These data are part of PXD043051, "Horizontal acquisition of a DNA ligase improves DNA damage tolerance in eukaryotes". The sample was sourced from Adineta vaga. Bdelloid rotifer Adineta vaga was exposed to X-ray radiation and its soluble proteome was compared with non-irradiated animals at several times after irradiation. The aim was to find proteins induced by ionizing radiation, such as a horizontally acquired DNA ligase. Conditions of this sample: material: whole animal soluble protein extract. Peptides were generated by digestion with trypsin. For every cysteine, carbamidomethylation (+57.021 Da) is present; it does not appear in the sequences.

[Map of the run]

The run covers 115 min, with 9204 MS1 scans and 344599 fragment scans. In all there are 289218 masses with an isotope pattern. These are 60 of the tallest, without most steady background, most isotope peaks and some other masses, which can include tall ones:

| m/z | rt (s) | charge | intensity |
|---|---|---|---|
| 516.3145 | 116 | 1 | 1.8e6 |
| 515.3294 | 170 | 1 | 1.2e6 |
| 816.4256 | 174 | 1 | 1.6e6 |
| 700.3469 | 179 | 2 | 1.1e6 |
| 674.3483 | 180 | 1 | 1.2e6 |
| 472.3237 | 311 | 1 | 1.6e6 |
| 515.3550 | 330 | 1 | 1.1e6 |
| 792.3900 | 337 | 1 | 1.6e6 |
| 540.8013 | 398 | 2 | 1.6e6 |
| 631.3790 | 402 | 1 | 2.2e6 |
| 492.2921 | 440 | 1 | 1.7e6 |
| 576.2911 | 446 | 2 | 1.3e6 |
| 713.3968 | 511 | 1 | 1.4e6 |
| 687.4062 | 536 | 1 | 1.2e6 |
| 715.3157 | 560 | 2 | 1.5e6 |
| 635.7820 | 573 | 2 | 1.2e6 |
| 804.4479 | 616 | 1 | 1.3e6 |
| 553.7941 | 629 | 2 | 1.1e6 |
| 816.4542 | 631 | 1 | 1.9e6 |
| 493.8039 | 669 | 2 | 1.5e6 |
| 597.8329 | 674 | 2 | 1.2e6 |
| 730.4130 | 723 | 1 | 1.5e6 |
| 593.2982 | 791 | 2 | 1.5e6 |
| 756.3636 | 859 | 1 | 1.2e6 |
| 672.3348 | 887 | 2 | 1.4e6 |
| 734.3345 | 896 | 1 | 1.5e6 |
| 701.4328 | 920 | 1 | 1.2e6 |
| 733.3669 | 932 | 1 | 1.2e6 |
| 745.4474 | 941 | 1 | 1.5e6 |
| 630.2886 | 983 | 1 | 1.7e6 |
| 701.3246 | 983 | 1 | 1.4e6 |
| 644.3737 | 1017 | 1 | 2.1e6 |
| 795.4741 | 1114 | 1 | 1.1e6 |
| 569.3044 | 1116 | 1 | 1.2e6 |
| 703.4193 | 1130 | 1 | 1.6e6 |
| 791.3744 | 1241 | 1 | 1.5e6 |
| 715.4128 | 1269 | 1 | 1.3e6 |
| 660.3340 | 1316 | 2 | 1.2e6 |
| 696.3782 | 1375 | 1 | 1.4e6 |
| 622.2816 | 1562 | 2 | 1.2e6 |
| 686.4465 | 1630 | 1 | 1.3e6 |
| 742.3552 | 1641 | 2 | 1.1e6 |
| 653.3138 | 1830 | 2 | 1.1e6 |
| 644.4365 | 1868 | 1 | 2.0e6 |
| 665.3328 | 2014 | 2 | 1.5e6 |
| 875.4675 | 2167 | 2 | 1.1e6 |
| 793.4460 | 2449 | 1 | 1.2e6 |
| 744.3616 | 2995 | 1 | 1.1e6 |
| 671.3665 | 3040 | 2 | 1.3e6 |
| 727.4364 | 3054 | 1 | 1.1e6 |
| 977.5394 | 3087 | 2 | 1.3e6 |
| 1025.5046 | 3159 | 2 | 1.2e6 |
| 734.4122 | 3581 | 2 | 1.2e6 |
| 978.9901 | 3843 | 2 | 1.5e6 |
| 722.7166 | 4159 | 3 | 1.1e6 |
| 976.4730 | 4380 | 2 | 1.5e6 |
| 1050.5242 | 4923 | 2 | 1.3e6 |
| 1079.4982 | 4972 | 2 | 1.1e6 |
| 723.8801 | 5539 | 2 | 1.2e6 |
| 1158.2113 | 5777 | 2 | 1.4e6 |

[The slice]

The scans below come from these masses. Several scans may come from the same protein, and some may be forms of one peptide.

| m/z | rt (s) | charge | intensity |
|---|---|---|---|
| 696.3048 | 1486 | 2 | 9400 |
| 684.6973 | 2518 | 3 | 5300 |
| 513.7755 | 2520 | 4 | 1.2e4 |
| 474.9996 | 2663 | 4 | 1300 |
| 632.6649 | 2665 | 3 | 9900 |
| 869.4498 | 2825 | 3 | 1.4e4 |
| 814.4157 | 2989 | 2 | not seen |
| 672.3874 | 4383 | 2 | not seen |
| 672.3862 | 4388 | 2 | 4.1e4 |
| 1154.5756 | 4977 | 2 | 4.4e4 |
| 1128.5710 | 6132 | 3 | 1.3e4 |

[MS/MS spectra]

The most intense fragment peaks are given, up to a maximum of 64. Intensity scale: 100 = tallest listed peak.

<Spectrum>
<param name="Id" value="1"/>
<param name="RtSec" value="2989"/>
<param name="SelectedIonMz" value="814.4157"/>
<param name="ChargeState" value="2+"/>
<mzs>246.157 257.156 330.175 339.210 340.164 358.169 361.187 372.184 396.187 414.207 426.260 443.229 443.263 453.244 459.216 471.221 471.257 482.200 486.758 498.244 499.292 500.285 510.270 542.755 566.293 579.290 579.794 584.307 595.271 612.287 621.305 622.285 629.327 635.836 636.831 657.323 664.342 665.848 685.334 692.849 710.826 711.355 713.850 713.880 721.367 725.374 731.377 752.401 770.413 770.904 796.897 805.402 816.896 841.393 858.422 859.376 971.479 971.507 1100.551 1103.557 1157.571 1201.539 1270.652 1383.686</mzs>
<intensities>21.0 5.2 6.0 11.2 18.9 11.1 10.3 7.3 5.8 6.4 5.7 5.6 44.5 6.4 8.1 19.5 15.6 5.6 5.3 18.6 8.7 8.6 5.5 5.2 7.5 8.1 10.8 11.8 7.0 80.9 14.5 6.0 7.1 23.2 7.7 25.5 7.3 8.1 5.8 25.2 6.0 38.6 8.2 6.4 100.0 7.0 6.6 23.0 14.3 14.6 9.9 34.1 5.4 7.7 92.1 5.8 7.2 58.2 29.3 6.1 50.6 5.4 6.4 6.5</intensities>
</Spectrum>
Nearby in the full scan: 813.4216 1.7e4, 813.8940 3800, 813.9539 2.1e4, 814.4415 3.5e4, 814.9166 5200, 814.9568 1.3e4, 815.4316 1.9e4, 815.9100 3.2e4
Top candidate: SVGGGLGEIFVNHDAR (confidence 99%)
From: DUF1772 domain-containing protein (EDS130_LOCUS15952, A0A814IBA6, Adineta ricciae)
Identified fragments:
y(2) +AR: 246.157
y(3) +D: 361.187
y(4) +H: 498.244
y(5) +N: 612.287
y(6) +V: 711.355
y(7) +F: 858.422
y(8) +I: 971.507
y(9) +E: 1100.551
y(10) +G: 1157.571
y(10)²⁺: 579.290
y(11) +L: 1270.652
y(11)²⁺: 635.836
y(12)²⁺ +G: 664.342
y(13)²⁺ +G: 692.849
y(14)²⁺ +G: 721.367
y(15)²⁺ +V: 770.904
b(5): 358.169
b(6) +L: 471.257
b(8) +GE: 657.323
b(9) +I: 770.413
y(7)-NH3: 841.393
b(5)-H2O: 340.164
b(6)-H2O: 453.244
b(7)-H2O: 510.270
b(9)-H2O: 752.401
a(6): 443.263
a(8): 629.327
prec-H2O²⁺: 805.402
y(10)²⁺ isotope: 579.794

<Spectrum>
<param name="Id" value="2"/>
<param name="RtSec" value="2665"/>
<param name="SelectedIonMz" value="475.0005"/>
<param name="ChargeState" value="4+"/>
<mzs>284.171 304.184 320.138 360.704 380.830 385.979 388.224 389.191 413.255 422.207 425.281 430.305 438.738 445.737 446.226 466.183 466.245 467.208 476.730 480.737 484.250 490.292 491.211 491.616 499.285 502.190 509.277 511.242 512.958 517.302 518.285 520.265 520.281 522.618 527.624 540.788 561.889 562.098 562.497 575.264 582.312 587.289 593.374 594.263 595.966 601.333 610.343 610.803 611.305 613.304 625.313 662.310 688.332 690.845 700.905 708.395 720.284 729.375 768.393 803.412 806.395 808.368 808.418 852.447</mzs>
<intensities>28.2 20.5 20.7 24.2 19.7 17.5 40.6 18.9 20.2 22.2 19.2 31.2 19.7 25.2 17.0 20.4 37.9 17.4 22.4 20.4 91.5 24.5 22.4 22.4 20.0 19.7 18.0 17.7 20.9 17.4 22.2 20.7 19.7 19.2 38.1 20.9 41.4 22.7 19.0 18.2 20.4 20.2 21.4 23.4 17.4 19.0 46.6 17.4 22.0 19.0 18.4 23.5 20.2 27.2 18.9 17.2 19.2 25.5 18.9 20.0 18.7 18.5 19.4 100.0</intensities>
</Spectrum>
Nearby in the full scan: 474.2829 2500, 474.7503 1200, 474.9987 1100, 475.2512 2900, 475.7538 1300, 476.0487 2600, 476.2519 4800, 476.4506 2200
Top candidate: unknown

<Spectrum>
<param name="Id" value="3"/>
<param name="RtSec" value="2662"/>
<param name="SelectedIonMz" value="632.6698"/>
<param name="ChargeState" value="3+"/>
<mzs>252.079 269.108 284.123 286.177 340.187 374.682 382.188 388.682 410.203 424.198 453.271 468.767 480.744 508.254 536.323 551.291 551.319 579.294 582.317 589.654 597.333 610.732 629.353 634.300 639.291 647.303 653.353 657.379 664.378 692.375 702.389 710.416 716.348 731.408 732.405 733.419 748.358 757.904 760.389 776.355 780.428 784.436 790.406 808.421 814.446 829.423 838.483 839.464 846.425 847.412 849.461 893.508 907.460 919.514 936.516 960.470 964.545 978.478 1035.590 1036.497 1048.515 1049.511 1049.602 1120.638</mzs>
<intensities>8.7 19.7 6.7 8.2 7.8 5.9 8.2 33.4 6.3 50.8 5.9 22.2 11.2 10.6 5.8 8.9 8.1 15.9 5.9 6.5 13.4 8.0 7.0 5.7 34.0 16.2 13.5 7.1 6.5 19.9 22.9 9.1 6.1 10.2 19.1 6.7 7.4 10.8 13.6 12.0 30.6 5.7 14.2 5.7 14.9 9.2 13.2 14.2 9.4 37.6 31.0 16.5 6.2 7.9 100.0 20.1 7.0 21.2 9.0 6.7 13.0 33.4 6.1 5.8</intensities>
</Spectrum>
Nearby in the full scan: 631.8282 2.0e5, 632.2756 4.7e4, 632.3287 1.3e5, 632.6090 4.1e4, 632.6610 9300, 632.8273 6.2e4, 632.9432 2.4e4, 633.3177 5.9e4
Top candidate: MHIAGEHAIPELLEAHK (confidence 99%)
From: DUF1772 domain-containing protein (EDS130_LOCUS15952, A0A814IBA6, Adineta ricciae)
Identified fragments:
y(5): 597.333
y(6) +L: 710.416
y(7) +E: 839.464
y(8) +P: 936.516
y(8)²⁺: 468.767
y(9) +I: 1049.602
y(10) +A: 1120.638
y(11)²⁺ +H: 629.353
y(14)²⁺ +AGE: 757.904
y(15)²⁺ +I: 814.446
b(2) +MH: 269.108
b(3) +I: 382.188
b(6) +AGE: 639.291
b(7) +H: 776.355
b(7)²⁺: 388.682
b(8)²⁺ +A: 424.198
b(9) +I: 960.470
b(9)²⁺: 480.744
a(7): 748.358
int. IPE: 340.187
int. IPEL: 453.271
int. PELLE: 582.317
int. PELLEA: 653.353

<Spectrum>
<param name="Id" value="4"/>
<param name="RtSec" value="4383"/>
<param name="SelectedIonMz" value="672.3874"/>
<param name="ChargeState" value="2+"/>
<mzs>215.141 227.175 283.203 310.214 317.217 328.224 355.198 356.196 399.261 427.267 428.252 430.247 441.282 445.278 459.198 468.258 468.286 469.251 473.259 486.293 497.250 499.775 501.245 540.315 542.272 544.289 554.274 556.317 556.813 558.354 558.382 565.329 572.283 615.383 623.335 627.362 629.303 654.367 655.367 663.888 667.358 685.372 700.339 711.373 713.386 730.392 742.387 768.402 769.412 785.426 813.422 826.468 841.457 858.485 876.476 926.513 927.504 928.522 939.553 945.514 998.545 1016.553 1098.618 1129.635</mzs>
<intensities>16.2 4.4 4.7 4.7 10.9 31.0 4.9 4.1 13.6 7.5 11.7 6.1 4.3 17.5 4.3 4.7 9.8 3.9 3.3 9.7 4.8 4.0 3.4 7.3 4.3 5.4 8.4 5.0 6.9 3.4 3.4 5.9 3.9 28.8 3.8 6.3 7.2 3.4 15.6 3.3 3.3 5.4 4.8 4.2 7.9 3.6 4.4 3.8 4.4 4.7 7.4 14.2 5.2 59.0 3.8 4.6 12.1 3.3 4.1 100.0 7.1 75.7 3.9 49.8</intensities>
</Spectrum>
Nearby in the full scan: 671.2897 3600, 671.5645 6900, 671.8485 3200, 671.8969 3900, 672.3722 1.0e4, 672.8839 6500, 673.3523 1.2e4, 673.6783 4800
Top candidate: TLLASWGGIQLGK (confidence 99%)
From: DUF1772 domain-containing protein (EDS130_LOCUS15952, A0A814IBA6, Adineta ricciae)
Identified fragments:
y(3) +LGK: 317.217
y(4) +Q: 445.278
y(6) +GI: 615.383
y(8) +WG: 858.485
y(9) +S: 945.514
y(9)²⁺: 473.259
y(10) +A: 1016.553
y(11) +L: 1129.635
y(11)²⁺: 565.329
b(2) +TL: 215.141
b(3) +L: 328.224
b(4) +A: 399.261
b(5) +S: 486.293
y(4)-H2O: 427.267
y(4)-NH3: 428.252
y(8)-NH3: 841.457
y(9)-H2O: 927.504
y(10)-H2O: 998.545
y(10)-H2O²⁺: 499.775
y(11)-H2O²⁺: 556.317
y(11)-NH3²⁺: 556.813
b(3)-H2O: 310.214
b(5)-H2O: 468.286
b(6)-H2O: 654.367
b(8)-H2O: 768.402
int. LL: 227.175
int. GGIQ: 356.196

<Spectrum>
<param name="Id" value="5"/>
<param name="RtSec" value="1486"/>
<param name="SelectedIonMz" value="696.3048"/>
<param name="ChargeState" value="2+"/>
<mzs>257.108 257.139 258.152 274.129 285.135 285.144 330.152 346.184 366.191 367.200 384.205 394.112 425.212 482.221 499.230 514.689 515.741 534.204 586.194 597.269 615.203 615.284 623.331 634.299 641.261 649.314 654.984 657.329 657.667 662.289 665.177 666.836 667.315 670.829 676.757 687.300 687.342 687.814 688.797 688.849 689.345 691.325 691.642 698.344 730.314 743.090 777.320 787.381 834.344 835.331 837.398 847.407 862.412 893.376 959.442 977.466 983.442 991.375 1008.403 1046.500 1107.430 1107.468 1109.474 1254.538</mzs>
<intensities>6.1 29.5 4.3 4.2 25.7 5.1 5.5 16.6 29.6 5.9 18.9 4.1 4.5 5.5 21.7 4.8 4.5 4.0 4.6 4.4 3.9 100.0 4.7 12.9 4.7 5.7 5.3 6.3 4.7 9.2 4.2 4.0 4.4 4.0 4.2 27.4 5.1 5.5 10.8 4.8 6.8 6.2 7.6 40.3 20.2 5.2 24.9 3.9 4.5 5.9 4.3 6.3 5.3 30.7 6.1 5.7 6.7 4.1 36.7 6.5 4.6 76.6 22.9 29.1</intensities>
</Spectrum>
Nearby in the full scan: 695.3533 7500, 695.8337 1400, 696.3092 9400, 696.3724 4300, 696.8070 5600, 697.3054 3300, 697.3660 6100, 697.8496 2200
Top candidate: HFVDYDGPDNGR (confidence 99%)
From: Uncharacterized protein (EDS130_LOCUS14102, A0A814FQW2, Adineta ricciae)
Identified fragments:
y(3) +NGR: 346.184
y(6) +GPD: 615.284
y(7) +D: 730.314
y(8) +Y: 893.376
y(9) +D: 1008.403
y(10) +V: 1107.468
y(11) +F: 1254.538
b(2) +HF: 285.135
b(3) +V: 384.205
b(4) +D: 499.230
b(5) +Y: 662.289
b(6) +D: 777.320
b(7) +G: 834.344
y(6)-H2O: 597.269
y(9)-NH3: 991.375
b(3)-H2O: 366.191
a(2): 257.139
a(5): 634.299
prec-H2O²⁺: 687.300

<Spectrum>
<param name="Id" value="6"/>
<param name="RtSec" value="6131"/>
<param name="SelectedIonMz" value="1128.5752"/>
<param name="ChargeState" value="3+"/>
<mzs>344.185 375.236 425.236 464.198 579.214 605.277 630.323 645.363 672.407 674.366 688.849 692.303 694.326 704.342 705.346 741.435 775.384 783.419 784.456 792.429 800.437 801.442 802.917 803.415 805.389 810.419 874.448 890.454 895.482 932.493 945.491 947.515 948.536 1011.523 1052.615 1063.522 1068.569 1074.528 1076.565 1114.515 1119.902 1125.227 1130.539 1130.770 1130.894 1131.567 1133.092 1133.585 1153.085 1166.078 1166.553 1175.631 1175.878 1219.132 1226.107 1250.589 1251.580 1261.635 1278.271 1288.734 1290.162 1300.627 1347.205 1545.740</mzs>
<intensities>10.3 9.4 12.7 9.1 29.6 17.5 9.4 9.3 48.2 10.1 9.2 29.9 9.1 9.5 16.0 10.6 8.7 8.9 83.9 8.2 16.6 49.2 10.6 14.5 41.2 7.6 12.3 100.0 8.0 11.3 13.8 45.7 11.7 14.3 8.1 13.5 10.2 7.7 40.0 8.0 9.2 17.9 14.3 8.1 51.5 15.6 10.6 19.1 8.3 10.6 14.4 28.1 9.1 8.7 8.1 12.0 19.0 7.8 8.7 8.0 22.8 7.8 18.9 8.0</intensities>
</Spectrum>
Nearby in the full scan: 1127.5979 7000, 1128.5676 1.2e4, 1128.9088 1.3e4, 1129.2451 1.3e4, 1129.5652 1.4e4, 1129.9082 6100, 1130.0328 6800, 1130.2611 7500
Top candidate: DNYWLIGSGLMLAGIPYCALVEYPVAEQLK (confidence 90%)
From: DUF1772 domain-containing protein (EDS130_LOCUS15952, A0A814IBA6, Adineta ricciae)
Identified fragments:
y(7): 784.456
y(8) +Y: 947.515
y(9) +E: 1076.565
y(10) +V: 1175.631
y(11) +L: 1288.734
y(15)²⁺: 890.454
y(20)²⁺: 1133.092
y(24)²⁺: 1290.162
b(4): 579.214
b(5) +L: 692.303
b(6) +I: 805.389
b(11): 1250.589
int. PYCAL: 605.277
int. PYCALV: 704.342
y(20)²⁺ isotope: 1133.585

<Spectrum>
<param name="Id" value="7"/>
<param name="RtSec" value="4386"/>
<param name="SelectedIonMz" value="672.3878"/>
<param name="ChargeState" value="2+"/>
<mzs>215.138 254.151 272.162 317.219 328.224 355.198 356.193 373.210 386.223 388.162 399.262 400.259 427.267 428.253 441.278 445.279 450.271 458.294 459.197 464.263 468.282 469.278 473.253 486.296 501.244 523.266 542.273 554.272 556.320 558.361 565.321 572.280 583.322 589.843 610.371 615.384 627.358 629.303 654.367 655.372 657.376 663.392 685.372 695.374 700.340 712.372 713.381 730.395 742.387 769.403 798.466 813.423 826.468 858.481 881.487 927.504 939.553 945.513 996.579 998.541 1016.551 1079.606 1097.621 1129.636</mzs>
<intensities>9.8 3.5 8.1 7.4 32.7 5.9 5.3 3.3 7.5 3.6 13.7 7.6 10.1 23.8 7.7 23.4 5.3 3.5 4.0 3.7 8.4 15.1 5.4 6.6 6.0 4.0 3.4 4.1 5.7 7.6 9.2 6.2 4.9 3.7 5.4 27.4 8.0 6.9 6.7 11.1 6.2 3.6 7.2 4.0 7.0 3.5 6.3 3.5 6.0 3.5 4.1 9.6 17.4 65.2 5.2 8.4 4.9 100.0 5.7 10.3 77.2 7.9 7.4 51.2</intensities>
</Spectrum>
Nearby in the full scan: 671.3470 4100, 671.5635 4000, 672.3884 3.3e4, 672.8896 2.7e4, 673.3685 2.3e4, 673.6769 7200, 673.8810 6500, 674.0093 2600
The same precursor as scan 4 and at about the same time. Recurring here: that scan's y(4), y(6), y(8), y(9), y(9)²⁺, y(10), y(11) and y(11)²⁺.
Top candidate: TLLASWGGIQLGK (confidence 99%)
From: DUF1772 domain-containing protein (EDS130_LOCUS15952, A0A814IBA6, Adineta ricciae)
Identified fragments:
y(3) +LGK: 317.219
y(4) +Q: 445.279
y(5) +I: 558.361
y(6) +G: 615.384
y(8) +WG: 858.481
y(9) +S: 945.513
y(9)²⁺: 473.253
y(10) +A: 1016.551
y(11) +L: 1129.636
y(11)²⁺: 565.321
b(2) +TL: 215.138
b(3) +L: 328.224
b(4) +A: 399.262
b(5) +S: 486.296
y(4)-H2O: 427.267
y(4)-NH3: 428.253
y(7)-NH3: 655.372
y(9)-H2O: 927.504
y(9)-H2O²⁺: 464.263
y(10)-H2O: 998.541
y(11)-H2O²⁺: 556.320
b(5)-H2O: 468.282
b(6)-H2O: 654.367
b(9)-H2O: 881.487
a(5): 458.294
prec-H2O²⁺: 663.392
int. LAS-H2O: 254.151
int. LAS: 272.162
int. GGIQ: 356.193
int. SWGG: 388.162

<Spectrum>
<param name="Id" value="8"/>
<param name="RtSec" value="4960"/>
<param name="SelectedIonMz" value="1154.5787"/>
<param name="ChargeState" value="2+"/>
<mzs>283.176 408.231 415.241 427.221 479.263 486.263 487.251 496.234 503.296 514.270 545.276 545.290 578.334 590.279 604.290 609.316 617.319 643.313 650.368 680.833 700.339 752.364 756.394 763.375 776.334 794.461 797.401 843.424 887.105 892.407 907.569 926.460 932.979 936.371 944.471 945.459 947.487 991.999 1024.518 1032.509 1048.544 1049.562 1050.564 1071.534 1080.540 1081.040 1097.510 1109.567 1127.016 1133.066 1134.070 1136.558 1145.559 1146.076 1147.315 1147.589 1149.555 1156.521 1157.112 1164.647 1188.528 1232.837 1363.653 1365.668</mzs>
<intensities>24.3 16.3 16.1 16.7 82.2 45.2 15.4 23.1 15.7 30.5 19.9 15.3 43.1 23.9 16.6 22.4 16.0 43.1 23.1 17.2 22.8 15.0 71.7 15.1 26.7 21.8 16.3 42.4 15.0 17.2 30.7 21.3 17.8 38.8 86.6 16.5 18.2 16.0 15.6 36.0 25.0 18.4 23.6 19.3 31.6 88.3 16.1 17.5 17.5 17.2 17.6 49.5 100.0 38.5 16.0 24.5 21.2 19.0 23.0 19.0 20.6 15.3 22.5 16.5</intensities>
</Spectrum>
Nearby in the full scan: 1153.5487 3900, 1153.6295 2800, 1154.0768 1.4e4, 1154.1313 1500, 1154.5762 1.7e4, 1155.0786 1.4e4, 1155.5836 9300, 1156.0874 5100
Top candidate: VPETYGECPILTGEIAVAFNK (confidence 90%)
From: Uncharacterized protein (EDS130_LOCUS14102, A0A814FQW2, Adineta ricciae)
Identified fragments:
y(3) +FNK: 408.231
y(4) +A: 479.263
y(5) +V: 578.334
y(10): 1049.562
y(18)²⁺: 991.999
b(4): 427.221
b(5) +Y: 590.279
b(7) +GE: 776.334
b(8) +C: 936.371
y(17)-NH3²⁺: 932.979
prec-H2O²⁺: 1145.559
prec-NH3²⁺: 1146.076
y(10) isotope: 1050.564

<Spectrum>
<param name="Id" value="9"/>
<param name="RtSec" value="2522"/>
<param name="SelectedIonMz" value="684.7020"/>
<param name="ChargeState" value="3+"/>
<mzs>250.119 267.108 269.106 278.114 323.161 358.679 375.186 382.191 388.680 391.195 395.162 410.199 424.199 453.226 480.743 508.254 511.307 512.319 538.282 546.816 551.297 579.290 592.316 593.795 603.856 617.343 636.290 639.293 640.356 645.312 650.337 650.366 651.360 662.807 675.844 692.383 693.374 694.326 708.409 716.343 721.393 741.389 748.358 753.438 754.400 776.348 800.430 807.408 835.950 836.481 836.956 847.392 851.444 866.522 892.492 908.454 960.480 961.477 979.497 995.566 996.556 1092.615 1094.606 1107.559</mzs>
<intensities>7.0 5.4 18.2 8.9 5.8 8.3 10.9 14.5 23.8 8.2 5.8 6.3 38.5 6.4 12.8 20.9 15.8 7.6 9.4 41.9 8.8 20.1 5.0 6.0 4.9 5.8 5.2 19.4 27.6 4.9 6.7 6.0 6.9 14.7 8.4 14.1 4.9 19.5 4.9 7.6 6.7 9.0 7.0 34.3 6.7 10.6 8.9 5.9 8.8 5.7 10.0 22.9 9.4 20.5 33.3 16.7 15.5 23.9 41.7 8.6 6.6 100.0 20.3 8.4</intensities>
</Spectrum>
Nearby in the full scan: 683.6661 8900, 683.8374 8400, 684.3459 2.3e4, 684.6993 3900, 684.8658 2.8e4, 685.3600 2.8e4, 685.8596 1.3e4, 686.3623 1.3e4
Compared with scan 3, this peptide measures about 156.10 Da heavier. The peaks in common include scan 3's b(2), b(3), b(6), b(7), b(7)²⁺, b(8)²⁺, b(9) and b(9)²⁺. Shifted by that mass, divided by the ion's charge: scan 3's y(5) to 753.438 (y(6) here), y(6) to 866.522 (y(7) here), y(7) to 995.566 (y(8) here), y(8) to 1092.615 (y(9) here), y(8)²⁺ to 546.816 (y(9)²⁺ here).
Top candidate: MHIAGEHAIPELLEAHKR (confidence 99%)
From: DUF1772 domain-containing protein (EDS130_LOCUS15952, A0A814IBA6, Adineta ricciae)
Identified fragments:
y(4): 511.307
y(5) +E: 640.356
y(6) +L: 753.438
y(7) +L: 866.522
y(8) +E: 995.566
y(9) +P: 1092.615
y(9)²⁺: 546.816
y(14)²⁺: 800.430
y(15)²⁺ +A: 835.950
y(16)²⁺ +I: 892.492
b(2) +MH: 269.106
b(3) +I: 382.191
b(4) +A: 453.226
b(6) +GE: 639.293
b(7) +H: 776.348
b(7)²⁺: 388.680
b(8) +A: 847.392
b(8)²⁺: 424.199
b(9) +I: 960.480
b(9)²⁺: 480.743
b(11)²⁺ +PE: 593.795
b(12)²⁺ +L: 650.337
a(7): 748.358
int. EH: 267.108

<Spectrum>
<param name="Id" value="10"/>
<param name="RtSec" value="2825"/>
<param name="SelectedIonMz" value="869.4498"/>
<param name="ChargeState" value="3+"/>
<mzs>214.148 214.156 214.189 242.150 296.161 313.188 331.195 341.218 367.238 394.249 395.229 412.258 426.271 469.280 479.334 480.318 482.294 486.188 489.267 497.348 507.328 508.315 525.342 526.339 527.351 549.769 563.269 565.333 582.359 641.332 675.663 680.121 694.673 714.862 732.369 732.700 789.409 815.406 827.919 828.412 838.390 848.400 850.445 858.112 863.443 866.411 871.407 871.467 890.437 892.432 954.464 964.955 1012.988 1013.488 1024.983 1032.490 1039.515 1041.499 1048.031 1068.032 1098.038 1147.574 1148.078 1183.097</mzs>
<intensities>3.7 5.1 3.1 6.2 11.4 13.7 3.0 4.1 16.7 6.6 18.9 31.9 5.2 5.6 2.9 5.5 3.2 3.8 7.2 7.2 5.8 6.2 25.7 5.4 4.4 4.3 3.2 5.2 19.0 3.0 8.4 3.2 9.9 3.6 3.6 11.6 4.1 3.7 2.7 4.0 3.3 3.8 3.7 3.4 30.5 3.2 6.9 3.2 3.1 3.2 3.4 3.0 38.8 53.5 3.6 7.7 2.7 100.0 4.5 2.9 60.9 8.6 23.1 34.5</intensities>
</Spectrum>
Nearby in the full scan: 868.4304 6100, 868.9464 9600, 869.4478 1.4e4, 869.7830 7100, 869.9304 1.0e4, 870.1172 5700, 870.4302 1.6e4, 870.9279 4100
Top candidate: QIAVIGPSADDITVQAHTYHGTPSK (confidence 90%)
From: Uncharacterized protein (EDS130_LOCUS14102, A0A814FQW2, Adineta ricciae)
Identified fragments:
y(3) +PSK: 331.195
y(5) +GT: 489.267
y(8) +TYH: 890.437
y(10)²⁺ +AH: 549.769
y(15)²⁺: 827.919
y(19)²⁺: 1012.988
y(20)²⁺ +G: 1041.499
y(21)²⁺ +I: 1098.038
y(22)²⁺ +V: 1147.574
y(23)²⁺ +A: 1183.097
b(2) +QI: 242.150
b(3) +A: 313.188
b(4) +V: 412.258
b(5) +I: 525.342
b(6) +G: 582.359
y(20)-H2O²⁺: 1032.490
b(3)-NH3: 296.161
b(4)-H2O: 394.249
b(4)-NH3: 395.229
b(5)-H2O: 507.328
b(5)-NH3: 508.315
b(6)-NH3: 565.333
b(17)-NH3²⁺: 850.445
a(2): 214.156
a(5): 497.348
prec-H2O³⁺: 863.443
int. AVIG: 341.218
y(19)²⁺ isotope: 1013.488
y(22)²⁺ isotope: 1148.078

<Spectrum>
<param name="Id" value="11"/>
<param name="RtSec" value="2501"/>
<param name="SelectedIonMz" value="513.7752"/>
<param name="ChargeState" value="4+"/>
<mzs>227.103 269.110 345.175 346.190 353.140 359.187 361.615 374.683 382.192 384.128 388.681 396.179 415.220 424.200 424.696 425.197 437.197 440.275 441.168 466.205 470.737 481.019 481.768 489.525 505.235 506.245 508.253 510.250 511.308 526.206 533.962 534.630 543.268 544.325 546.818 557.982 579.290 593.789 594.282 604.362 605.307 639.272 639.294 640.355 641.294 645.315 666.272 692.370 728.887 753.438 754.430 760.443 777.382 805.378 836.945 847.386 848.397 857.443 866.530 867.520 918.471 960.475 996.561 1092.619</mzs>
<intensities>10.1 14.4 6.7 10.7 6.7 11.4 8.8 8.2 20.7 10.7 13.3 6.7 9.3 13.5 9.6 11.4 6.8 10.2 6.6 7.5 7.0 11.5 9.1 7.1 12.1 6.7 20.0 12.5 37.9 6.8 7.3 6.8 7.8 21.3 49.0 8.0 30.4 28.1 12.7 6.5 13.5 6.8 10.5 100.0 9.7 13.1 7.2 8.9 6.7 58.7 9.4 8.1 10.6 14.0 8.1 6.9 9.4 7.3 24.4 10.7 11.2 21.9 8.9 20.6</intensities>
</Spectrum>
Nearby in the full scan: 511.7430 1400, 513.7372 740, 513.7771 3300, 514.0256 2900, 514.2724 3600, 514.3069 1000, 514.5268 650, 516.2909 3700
Same neutral mass as scan 9, at another charge and at about the same time. Recurring here: scan 9's b(9), b(11)²⁺, y(4), y(5), y(6), y(7), y(9) and y(9)²⁺.
Top candidate: MHIAGEHAIPELLEAHKR (confidence 99%)
From: DUF1772 domain-containing protein (EDS130_LOCUS15952, A0A814IBA6, Adineta ricciae)
Identified fragments:
y(3) +HKR: 440.275
y(4) +A: 511.308
y(5) +E: 640.355
y(6) +L: 753.438
y(7) +L: 866.530
y(9) +PE: 1092.619
y(9)²⁺: 546.818
y(14)³⁺: 533.962
y(17)⁴⁺ +HIA: 481.019
b(2) +MH: 269.110
b(3) +I: 382.192
b(5) +AG: 510.250
b(6) +E: 639.294
b(7)²⁺ +H: 388.681
b(8) +A: 847.386
b(8)²⁺: 424.200
b(9) +I: 960.475
b(11)²⁺ +PE: 593.789
int. PE: 227.103

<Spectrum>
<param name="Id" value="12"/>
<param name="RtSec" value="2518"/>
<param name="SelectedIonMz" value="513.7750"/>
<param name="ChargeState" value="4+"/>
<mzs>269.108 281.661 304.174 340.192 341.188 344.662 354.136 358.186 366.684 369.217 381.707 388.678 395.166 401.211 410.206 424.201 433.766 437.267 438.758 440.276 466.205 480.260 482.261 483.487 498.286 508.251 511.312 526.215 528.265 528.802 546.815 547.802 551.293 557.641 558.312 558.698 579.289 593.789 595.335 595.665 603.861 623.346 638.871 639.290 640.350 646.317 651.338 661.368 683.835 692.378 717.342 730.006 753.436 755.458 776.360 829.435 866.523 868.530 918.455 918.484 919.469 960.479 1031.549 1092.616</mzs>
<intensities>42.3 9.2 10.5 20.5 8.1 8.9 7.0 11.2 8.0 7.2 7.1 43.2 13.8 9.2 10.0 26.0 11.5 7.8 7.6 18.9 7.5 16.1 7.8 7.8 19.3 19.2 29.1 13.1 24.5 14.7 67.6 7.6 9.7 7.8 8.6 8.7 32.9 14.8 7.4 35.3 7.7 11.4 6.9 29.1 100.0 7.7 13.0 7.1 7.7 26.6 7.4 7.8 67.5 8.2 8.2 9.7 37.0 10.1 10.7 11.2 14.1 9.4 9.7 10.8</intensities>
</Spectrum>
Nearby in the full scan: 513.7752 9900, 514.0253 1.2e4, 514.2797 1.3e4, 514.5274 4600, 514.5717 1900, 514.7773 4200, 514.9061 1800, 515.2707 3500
Same precursor as scan 11 and at about the same time. Recurring here: scan 11's b(11)²⁺, y(3), y(4), y(5), y(6), y(7), y(9) and y(9)²⁺.
Top candidate: MHIAGEHAIPELLEAHKR (confidence 99%)
From: DUF1772 domain-containing protein (EDS130_LOCUS15952, A0A814IBA6, Adineta ricciae)
Identified fragments:
y(3) +HKR: 440.276
y(4) +A: 511.312
y(5) +E: 640.350
y(6) +L: 753.436
y(7) +L: 866.523
y(7)²⁺: 433.766
y(8)²⁺ +E: 498.286
y(9) +P: 1092.616
y(9)²⁺: 546.815
y(11)²⁺ +AI: 638.871
y(15)³⁺: 557.641
y(16)³⁺ +I: 595.335
b(2) +MH: 269.108
b(6): 639.290
b(7) +H: 776.360
b(7)²⁺: 388.678
b(8)²⁺ +A: 424.201
b(9) +I: 960.479
b(11)²⁺ +PE: 593.789
int. AGEH: 395.166

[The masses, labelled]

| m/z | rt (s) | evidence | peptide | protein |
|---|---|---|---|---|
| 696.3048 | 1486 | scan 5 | HFVDYDGPDNGR | Uncharacterized protein (A0A814FQW2) |
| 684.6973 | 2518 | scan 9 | MHIAGEHAIPELLEAHKR | DUF1772 domain-containing protein (A0A814IBA6) |
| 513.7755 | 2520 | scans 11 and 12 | MHIAGEHAIPELLEAHKR | DUF1772 domain-containing protein (A0A814IBA6) |
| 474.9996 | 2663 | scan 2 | unassigned | - |
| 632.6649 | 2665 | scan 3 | MHIAGEHAIPELLEAHK | DUF1772 domain-containing protein (A0A814IBA6) |
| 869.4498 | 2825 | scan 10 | QIAVIGPSADDITVQAHTYHGTPSK | Uncharacterized protein (A0A814FQW2) |
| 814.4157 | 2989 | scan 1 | SVGGGLGEIFVNHDAR | DUF1772 domain-containing protein (A0A814IBA6) |
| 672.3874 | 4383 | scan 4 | TLLASWGGIQLGK | DUF1772 domain-containing protein (A0A814IBA6) |
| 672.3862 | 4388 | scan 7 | TLLASWGGIQLGK | DUF1772 domain-containing protein (A0A814IBA6) |
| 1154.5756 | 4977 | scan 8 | VPETYGECPILTGEIAVAFNK | Uncharacterized protein (A0A814FQW2) |
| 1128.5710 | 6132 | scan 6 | DNYWLIGSGLMLAGIPYCALVEYPVAEQLK | DUF1772 domain-containing protein (A0A814IBA6) |

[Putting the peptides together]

- Scans 1, 3, 4, 6, 7, 9, 11 and 12: 5 peptides of DUF1772 domain-containing protein (EDS130_LOCUS15952, A0A814IBA6, Adineta ricciae). These scans cover residues 103-136, 161-190 and 203-215 of its 232 residues.
- Scans 5, 8 and 10: 3 peptides of Uncharacterized protein (EDS130_LOCUS14102, A0A814FQW2, Adineta ricciae). These scans cover residues 128-148, 174-185 and 376-400 of its 704 residues.